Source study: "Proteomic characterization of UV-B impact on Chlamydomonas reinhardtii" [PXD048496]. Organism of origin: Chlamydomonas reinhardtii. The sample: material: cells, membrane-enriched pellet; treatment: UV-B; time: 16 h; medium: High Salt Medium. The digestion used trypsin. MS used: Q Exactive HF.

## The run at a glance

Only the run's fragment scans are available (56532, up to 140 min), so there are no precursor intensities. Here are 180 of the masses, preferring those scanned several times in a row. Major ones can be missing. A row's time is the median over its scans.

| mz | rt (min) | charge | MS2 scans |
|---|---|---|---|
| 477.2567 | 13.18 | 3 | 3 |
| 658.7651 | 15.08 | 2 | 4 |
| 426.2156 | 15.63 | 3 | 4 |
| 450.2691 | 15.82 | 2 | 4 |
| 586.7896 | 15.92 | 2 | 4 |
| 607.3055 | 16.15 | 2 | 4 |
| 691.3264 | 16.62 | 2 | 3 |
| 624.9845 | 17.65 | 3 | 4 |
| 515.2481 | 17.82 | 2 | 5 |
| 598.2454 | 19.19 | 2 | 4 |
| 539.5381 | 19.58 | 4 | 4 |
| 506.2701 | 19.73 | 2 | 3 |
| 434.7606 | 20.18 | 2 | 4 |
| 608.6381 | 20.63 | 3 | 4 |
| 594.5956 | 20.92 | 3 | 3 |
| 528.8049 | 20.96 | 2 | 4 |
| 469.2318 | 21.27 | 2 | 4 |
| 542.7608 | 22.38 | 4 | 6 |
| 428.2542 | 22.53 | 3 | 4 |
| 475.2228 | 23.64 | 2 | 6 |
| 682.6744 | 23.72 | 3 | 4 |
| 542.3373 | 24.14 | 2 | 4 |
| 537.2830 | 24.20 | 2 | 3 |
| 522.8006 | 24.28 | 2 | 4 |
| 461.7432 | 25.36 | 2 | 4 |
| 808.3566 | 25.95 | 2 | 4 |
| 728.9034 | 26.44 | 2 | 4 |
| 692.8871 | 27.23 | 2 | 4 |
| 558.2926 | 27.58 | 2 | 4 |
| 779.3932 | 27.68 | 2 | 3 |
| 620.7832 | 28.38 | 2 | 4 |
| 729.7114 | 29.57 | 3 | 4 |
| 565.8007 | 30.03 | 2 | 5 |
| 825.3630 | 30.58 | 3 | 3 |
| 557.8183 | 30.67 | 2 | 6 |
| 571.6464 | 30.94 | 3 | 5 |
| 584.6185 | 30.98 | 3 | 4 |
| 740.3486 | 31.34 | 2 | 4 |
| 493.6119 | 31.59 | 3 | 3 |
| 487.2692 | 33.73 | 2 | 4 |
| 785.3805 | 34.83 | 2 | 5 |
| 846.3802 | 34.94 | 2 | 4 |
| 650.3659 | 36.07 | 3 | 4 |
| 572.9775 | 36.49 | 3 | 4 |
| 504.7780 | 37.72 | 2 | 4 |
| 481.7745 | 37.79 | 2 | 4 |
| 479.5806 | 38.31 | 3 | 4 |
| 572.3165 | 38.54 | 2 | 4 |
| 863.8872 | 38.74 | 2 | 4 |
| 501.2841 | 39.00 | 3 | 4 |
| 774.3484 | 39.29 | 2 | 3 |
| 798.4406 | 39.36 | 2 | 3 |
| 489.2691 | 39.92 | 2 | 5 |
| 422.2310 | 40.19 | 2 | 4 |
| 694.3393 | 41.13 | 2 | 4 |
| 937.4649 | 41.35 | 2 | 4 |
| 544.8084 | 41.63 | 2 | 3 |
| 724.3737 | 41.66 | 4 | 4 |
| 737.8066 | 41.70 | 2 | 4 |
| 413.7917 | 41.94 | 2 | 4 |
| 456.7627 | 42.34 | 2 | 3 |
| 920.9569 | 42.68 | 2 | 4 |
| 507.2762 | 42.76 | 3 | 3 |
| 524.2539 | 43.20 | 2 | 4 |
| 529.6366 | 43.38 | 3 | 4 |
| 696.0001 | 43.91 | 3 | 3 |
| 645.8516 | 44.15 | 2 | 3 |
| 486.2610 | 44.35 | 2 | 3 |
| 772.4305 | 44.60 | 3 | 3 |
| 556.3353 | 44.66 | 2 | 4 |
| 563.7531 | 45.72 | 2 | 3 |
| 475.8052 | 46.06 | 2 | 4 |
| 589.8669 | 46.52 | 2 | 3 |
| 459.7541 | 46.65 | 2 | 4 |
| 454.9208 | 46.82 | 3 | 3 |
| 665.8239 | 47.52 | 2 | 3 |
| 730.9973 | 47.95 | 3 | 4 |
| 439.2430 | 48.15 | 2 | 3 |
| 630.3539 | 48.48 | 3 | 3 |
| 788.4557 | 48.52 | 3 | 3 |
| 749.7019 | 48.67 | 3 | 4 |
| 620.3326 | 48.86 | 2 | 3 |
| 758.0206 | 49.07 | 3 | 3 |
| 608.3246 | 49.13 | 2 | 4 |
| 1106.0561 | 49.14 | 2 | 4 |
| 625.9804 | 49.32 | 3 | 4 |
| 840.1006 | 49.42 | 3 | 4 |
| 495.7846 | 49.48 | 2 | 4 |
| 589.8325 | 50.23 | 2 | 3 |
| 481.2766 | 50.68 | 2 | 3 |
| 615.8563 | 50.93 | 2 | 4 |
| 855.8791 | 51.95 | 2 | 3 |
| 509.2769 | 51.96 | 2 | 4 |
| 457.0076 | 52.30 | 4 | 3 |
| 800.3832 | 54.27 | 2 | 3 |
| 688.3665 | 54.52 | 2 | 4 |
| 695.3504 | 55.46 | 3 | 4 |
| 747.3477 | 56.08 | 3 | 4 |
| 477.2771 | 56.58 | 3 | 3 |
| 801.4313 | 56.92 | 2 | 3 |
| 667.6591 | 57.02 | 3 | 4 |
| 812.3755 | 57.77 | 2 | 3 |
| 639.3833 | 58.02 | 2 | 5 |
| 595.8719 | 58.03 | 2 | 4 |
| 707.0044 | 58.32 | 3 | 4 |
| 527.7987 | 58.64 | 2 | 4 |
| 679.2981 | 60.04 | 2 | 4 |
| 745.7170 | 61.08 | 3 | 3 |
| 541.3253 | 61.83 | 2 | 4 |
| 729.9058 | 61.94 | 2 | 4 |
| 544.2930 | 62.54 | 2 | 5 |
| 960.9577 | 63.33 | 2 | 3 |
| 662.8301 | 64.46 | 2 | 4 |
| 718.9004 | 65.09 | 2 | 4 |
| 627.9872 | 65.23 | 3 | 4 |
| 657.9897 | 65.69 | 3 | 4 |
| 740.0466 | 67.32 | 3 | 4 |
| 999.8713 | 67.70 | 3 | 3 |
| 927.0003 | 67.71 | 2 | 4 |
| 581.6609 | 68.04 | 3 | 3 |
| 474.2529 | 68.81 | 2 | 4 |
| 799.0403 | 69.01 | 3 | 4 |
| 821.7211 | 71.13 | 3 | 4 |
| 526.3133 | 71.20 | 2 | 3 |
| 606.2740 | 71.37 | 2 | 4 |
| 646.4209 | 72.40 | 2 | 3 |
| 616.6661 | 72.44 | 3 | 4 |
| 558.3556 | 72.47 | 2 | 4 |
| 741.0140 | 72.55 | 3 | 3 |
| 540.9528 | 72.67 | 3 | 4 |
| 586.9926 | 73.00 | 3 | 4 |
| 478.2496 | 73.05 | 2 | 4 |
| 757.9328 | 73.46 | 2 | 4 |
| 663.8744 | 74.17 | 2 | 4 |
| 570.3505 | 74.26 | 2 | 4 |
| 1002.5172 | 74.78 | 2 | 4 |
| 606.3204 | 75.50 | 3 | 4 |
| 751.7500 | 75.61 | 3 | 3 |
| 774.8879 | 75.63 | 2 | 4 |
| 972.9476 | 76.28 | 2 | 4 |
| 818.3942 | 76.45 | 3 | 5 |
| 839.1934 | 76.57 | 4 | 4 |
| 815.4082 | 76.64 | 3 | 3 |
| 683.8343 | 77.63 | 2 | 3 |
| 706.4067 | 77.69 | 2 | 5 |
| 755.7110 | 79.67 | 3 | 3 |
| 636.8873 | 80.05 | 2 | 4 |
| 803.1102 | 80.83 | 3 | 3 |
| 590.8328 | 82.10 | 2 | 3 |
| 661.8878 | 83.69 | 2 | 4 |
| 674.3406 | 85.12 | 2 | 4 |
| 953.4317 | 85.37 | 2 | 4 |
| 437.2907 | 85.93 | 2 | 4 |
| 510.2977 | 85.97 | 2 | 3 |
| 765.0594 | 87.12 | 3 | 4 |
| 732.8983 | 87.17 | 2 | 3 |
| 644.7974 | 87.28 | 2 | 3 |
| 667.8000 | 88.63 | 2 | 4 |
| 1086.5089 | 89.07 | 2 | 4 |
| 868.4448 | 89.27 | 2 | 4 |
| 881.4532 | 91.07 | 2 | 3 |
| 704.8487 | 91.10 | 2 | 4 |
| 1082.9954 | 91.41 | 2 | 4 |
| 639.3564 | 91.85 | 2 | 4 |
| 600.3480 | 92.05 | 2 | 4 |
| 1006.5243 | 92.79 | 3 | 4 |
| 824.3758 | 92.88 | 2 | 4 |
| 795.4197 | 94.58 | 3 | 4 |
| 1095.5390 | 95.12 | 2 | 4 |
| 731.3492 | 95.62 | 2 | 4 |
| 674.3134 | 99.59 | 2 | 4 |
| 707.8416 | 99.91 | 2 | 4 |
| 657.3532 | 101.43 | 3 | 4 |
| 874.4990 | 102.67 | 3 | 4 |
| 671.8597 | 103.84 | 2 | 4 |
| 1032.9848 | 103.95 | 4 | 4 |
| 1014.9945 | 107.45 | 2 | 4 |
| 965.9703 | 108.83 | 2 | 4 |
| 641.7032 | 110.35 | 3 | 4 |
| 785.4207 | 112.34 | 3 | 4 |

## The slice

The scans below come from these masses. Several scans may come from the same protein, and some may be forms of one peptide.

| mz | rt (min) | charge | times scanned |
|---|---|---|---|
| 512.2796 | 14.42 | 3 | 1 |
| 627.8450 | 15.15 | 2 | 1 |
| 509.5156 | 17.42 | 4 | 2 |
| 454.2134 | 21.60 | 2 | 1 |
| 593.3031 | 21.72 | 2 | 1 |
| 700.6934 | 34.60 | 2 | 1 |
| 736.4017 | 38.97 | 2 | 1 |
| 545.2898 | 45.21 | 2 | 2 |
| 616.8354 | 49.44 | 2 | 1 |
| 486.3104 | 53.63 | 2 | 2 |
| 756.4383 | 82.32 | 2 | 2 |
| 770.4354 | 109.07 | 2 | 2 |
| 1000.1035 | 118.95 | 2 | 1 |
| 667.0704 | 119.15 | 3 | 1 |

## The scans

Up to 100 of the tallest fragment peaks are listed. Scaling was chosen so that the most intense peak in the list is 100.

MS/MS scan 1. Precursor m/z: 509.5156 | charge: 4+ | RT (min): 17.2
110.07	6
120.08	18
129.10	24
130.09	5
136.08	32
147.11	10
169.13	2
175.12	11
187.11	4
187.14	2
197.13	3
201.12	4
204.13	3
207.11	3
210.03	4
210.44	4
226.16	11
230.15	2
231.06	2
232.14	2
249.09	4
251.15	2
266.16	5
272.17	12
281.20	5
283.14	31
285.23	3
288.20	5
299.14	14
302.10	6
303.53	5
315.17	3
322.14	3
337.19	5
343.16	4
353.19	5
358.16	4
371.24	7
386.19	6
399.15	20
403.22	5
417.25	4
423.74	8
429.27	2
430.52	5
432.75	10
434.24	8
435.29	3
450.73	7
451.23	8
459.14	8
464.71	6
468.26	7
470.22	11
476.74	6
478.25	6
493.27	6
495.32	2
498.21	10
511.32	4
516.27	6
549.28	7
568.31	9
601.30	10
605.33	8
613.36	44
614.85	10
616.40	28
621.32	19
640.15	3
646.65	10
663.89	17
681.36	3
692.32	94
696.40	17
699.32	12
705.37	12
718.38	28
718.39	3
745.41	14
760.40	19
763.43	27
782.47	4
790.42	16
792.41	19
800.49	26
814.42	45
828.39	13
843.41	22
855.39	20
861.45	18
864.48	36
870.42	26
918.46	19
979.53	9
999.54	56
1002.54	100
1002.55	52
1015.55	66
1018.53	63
Proposed peptides:
1. FYPADDVPKPLSHNAVHK [high]
Peak labels: 147.11 y1; 568.31 y5; 705.37 y6; 353.19 y6++; 792.41 y7; 1002.54 y9; 663.89 y12++; 814.42 y15++; 129.10 y1-H2O; 130.09 y1-NH3; 266.16 y2-H2O; 605.33 y11-H2O++; 283.14 a2; 302.10 int. ADD; 498.21 int. PADDV; 110.07 Imm-H; 120.08 Imm-F; 136.08 Imm-Y

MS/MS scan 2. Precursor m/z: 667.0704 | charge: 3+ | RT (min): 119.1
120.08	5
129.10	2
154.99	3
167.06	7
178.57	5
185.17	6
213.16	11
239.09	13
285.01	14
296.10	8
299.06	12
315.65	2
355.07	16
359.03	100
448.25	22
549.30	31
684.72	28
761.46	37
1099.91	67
Proposed peptides:
1. VIFLGQLPSGLLLVTGPFK [low]
Peak labels: 448.25 y4; 549.30 y5; 761.46 y7; 213.16 b2; 129.10 y1-H2O; 185.17 a2; 120.08 Imm-F

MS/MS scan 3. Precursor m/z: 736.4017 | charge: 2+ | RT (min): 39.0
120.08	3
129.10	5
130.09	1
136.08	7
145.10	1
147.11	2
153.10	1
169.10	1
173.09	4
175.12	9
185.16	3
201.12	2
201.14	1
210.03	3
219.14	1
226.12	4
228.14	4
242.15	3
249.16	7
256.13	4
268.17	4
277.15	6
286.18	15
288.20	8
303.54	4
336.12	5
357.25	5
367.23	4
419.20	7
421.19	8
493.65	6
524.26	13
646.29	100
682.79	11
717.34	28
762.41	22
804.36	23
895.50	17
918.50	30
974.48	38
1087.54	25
Proposed peptides:
1. TALVLGISAPQGC(cam)GK [very high]
Peak labels: 147.11 y1; 421.19 y4; 646.29 y6; 717.34 y7; 804.36 y8; 974.48 y10; 1087.54 y11; 173.09 b2; 286.18 b3; 129.10 y1-H2O; 130.09 y1-NH3; 268.17 b3-H2O; 367.23 b4-H2O; 145.10 a2; 169.10 int. AP; 201.12 int. IS; 226.12 int. PQ; 256.13 int. SAP

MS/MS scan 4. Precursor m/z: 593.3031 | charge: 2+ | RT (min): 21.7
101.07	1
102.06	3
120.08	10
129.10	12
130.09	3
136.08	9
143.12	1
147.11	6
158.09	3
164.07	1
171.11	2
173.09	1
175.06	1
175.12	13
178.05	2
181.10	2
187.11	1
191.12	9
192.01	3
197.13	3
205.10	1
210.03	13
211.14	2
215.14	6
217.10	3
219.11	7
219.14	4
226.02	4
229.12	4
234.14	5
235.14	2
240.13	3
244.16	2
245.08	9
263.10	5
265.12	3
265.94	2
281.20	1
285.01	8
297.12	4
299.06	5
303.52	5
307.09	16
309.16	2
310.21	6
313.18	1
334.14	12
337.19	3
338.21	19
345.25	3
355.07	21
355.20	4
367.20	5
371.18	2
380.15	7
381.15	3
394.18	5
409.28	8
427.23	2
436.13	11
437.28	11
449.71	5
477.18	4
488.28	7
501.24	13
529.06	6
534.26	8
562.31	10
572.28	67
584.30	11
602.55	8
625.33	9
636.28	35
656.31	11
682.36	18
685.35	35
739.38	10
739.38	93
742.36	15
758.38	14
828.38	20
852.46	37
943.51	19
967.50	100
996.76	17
Proposed peptides:
1. AFDLGGHEIAR [very high]
Peak labels: 175.12 y1; 488.28 y4; 625.33 y5; 682.36 y6; 739.38 y7; 852.46 y8; 967.50 y9; 219.11 b2; 334.14 b3; 158.09 y1-NH3; 191.12 a2; 584.30 precursor-H2O++; 381.15 int. GGHE; 102.06 Imm-E; 120.08 Imm-F

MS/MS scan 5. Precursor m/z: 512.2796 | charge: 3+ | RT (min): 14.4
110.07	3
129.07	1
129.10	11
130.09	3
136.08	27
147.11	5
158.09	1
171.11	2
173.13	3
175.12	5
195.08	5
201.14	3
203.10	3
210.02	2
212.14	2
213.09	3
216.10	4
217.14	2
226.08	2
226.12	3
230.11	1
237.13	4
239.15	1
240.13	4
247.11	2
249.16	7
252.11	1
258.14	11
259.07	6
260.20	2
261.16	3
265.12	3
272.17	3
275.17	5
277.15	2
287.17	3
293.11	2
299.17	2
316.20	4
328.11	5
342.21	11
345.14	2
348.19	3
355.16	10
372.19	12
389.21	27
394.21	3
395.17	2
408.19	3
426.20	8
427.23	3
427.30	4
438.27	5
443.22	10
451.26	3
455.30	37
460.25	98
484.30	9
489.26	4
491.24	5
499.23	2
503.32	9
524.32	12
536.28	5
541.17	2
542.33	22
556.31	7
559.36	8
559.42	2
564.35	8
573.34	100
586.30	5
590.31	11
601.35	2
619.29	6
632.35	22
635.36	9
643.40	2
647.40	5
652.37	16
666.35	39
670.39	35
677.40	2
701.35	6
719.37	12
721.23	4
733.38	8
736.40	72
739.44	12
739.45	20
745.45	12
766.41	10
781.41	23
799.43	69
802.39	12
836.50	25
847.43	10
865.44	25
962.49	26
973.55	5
Proposed peptides:
1. KNVLSQEYIANQK [very high]
Peak labels: 147.11 y1; 275.17 y2; 389.21 y3; 460.25 y4; 573.34 y5; 287.17 y5++; 736.40 y6; 865.44 y7; 342.21 b3; 455.30 b4; 542.33 b5; 670.39 b6; 799.43 b7; 962.49 b8; 129.10 y1-H2O; 130.09 y1-NH3; 258.14 y2-NH3; 372.19 y3-NH3; 443.22 y4-NH3; 556.31 y5-NH3; 719.37 y6-NH3; 847.43 y7-H2O; 226.12 b2-NH3; 438.27 b4-NH3; 524.32 b5-H2O; 427.30 a4; 216.10 int. SQ; 249.16 int. YI-CO; 265.12 int. EY-CO; 277.15 int. YI; 293.11 int. EY; 299.17 int. IAN; 345.14 int. SQE; 348.19 int. YIA; 427.23 int. IANQ; 136.08 Imm-Y

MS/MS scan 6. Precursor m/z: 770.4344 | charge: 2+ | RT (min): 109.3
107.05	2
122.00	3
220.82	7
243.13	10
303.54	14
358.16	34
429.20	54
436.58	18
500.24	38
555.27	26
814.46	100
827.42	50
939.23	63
Proposed peptides:
1. (fo)-TLDAALLPALSADLK [low]
Peak labels: 814.46 y8; 243.13 b2; 358.16 b3; 429.20 b4; 500.24 b5

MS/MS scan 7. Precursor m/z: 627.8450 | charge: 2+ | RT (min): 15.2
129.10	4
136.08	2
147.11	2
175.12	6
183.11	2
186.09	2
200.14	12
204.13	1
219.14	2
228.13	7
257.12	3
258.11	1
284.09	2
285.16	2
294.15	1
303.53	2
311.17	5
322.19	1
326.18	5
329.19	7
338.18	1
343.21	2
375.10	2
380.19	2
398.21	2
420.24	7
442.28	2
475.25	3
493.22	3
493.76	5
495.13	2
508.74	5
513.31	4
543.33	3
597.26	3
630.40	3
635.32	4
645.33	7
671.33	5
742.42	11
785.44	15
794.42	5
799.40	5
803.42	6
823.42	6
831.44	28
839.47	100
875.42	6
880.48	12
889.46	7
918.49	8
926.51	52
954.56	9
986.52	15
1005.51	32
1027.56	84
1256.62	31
Proposed peptides:
1. NLTSPGATAAVPR [very high]
Peak labels: 175.12 y1; 442.28 y4; 513.31 y5; 343.21 y7++; 742.42 y8; 839.47 y9; 420.24 y9++; 926.51 y10; 1027.56 y11; 228.13 b2; 311.17 b3-H2O; 398.21 b4-H2O; 200.14 a2

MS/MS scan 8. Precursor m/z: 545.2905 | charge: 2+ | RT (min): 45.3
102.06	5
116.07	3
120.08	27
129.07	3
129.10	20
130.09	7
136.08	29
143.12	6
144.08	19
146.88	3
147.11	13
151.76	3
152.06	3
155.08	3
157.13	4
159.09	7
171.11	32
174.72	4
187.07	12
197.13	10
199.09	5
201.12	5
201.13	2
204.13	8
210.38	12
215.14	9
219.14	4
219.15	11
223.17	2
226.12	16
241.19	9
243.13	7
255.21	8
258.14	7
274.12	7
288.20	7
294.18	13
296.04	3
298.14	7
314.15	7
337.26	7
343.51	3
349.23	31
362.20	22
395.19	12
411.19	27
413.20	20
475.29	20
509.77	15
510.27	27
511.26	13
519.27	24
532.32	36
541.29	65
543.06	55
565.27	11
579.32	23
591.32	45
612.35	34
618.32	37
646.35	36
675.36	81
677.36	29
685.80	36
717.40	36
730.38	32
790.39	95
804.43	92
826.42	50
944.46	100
Proposed peptides:
1. IGDPQWVFK [very low]
Peak labels: 147.11 y1; 294.18 y2; 579.32 y4; 804.43 y6; 511.26 b5; 129.10 y1-H2O; 130.09 y1-NH3; 143.12 a2; 258.14 a3; 120.08 Imm-F; 159.09 Imm-W

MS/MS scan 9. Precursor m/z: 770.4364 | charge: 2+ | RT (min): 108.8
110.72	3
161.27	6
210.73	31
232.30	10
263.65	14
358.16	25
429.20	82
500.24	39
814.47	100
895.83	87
Proposed peptides:
1. (fo)-TLDAALLPALSADLK [low]
Peak labels: 814.47 y8; 358.16 b3; 429.20 b4; 500.24 b5

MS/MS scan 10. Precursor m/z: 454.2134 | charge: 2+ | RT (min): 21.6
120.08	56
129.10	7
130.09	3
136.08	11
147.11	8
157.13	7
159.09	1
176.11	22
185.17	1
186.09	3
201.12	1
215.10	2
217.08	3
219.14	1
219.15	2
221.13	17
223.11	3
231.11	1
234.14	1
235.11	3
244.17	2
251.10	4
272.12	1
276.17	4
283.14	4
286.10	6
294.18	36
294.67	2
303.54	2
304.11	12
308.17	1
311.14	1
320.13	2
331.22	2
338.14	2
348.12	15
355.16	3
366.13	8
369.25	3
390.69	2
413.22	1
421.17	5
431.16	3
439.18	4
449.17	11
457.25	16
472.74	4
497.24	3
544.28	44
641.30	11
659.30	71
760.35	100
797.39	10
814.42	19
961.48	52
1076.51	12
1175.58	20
Proposed peptides:
1. FTDSYFK [very high]
Peak labels: 147.11 y1; 294.18 y2; 457.25 y3; 544.28 y4; 659.30 y5; 760.35 y6; 129.10 y1-H2O; 130.09 y1-NH3; 276.17 y2-H2O; 641.30 y5-H2O; 231.11 b2-H2O; 221.13 a2; 217.08 int. TD; 223.11 int. SY-CO; 251.10 int. SY; 283.14 int. YF-CO; 286.10 int. TDS-H2O; 304.11 int. TDS; 311.14 int. YF; 348.12 int. DSY-H2O; 366.13 int. DSY; 120.08 Imm-F; 136.08 Imm-Y
Apparently also in the isolation window: ALVDFPEQERR [z=3] - 331.22 y2; 814.42 y6; 961.48 y7; 1076.51 y8; 1175.58 y9

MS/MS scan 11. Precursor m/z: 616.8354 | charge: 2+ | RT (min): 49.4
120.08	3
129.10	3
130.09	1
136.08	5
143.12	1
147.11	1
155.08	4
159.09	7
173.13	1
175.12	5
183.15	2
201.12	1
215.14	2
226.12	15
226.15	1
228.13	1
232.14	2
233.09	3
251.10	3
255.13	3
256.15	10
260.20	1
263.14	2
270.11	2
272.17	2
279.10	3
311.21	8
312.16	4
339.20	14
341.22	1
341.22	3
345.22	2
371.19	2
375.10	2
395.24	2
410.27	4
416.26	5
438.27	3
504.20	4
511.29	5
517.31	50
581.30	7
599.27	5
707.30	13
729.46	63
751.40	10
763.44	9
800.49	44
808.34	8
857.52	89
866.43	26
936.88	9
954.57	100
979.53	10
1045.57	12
Proposed peptides:
1. YDPGALVTAIGR [very high]
Peak labels: 175.12 y1; 232.14 y2; 345.22 y3; 416.26 y4; 517.31 y5; 729.46 y7; 800.49 y8; 857.52 y9; 954.57 y10; 279.10 b2; 504.20 b5; 251.10 a2; 155.08 int. PG; 173.13 int. VT-CO; 201.12 int. VT; 226.12 int. PGA; 339.20 int. PGAL; 341.22 int. GALV; 438.27 int. PGALV; 136.08 Imm-Y

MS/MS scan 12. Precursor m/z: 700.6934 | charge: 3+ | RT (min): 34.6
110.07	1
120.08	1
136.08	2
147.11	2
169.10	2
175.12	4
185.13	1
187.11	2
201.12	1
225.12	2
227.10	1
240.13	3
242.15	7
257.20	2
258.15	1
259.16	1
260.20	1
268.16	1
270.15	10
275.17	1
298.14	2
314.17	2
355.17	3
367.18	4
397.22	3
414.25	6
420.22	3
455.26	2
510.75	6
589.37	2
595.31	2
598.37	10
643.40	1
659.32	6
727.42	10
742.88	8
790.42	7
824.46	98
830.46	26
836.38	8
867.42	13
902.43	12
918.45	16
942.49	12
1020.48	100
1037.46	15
Proposed peptides:
1. VSASVATHM(ox)QELPDLTGSIK [high]
Peak labels: 147.11 y1; 260.20 y2; 830.46 y8; 742.88 y13++; 187.11 b2; 258.15 b3; 169.10 b2-H2O; 240.13 b3-H2O; 110.07 Imm-H
Apparently also in the isolation window: LQEEKFDM(ox)LQPEAIPAAR [z=3] - 175.12 y1; 242.15 b2; 414.25 y4; 598.37 y6; 727.42 y7; 824.46 y8; 1037.46 b8

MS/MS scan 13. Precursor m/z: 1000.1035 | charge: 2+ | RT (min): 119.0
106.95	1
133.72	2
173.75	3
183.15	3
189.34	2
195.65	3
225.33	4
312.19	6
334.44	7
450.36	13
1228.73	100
Proposed peptides:
1. VIFLGQLPSGLLLVTGPFK [low]
Peak labels: 1228.73 y12

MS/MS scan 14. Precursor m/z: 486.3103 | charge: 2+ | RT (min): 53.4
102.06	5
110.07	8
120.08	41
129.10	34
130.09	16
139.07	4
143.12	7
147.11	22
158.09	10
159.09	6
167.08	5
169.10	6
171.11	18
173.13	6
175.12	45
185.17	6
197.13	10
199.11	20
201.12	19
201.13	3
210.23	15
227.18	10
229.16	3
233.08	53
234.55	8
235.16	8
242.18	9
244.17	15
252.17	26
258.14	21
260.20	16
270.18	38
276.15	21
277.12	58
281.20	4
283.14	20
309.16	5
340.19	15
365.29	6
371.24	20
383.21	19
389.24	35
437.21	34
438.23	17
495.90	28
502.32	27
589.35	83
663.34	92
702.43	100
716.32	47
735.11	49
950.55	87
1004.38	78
Proposed peptides:
1. LKDLLLEK [moderate]
Peak labels: 147.11 y1; 276.15 y2; 389.24 y3; 502.32 y4; 242.18 b2; 129.10 y1-H2O; 130.09 y1-NH3; 258.14 y2-H2O; 340.19 b3-NH3; 102.06 Imm-E

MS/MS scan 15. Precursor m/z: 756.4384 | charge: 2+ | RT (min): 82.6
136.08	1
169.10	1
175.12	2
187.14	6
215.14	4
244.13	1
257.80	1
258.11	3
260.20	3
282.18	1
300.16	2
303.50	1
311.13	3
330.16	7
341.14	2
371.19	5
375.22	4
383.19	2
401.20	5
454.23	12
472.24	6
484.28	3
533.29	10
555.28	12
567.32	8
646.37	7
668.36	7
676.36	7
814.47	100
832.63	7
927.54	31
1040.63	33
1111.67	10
Proposed peptides:
1. TLDAALLPALSADLK [very high]
Peak labels: 260.20 y2; 375.22 y3; 533.29 y5; 646.37 y6; 814.47 y8; 927.54 y9; 1040.63 y10; 1111.67 y11; 215.14 b2; 330.16 b3; 401.20 b4; 472.24 b5; 383.19 b4-H2O; 454.23 b5-H2O; 567.32 b6-H2O; 187.14 a2; 169.10 int. PA; 258.11 int. DAA; 282.18 int. LPA; 300.16 int. LDA; 371.19 int. LDAA; 555.28 int. PALSAD

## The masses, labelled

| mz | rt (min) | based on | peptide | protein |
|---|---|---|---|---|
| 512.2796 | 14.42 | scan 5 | KNVLSQEYIANQK | Uncharacterized protein (A8HP90) |
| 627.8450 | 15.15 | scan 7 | NLTSPGATAAVPR | Uncharacterized protein (A0A2K3D6U6) |
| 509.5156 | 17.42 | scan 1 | FYPADDVPKPLSHNAVHK | Uncharacterized protein (A8HP90) |
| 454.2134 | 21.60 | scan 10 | FTDSYFK | Uncharacterized protein (A8HP90) |
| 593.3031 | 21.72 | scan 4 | AFDLGGHEIAR | Uncharacterized protein (A8JC30) |
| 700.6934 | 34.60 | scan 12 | VSASVATHM(ox)QELPDLTGSIK | Uncharacterized protein (A8HN52) |
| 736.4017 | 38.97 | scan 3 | TALVLGISAPQGC(cam)GK | Uncharacterized protein (A0A2K3D6U6) |
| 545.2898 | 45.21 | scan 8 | IGDPQWVFK (only a guess) | Uncharacterized protein (A0A2K3D6U6), if the peptide is right |
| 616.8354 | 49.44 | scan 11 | YDPGALVTAIGR | Amine oxidase domain-containing protein (A8J3K3) |
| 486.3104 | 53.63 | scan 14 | LKDLLLEK (uncertain) | - |
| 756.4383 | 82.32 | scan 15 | TLDAALLPALSADLK | Uncharacterized protein (A8HP90) |
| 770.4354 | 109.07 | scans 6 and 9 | (fo)-TLDAALLPALSADLK (only a guess) | Uncharacterized protein (A8HP90), if the peptide is right |
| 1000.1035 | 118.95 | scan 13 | VIFLGQLPSGLLLVTGPFK (uncertain) | Uncharacterized protein (A8HP90), if the peptide is right |
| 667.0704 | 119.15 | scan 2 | VIFLGQLPSGLLLVTGPFK (uncertain) | Uncharacterized protein (A8HP90), if the peptide is right |

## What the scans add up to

- Scans 1, 5, 10 and 15: 4 peptides of Uncharacterized protein (CHLRE_01g011000v5, A8HP90). These scans cover residues 56-73, 148-154 and 176-203 of its 223 residues. Scans 2, 6, 9 and 13 may belong here too.
- Scans 3 and 7: 2 peptides of Uncharacterized protein (CHLRE_12g542300v5, A0A2K3D6U6). These scans cover residues 174-188 and 257-269 of its 429 residues. Scan 8 may belong here too.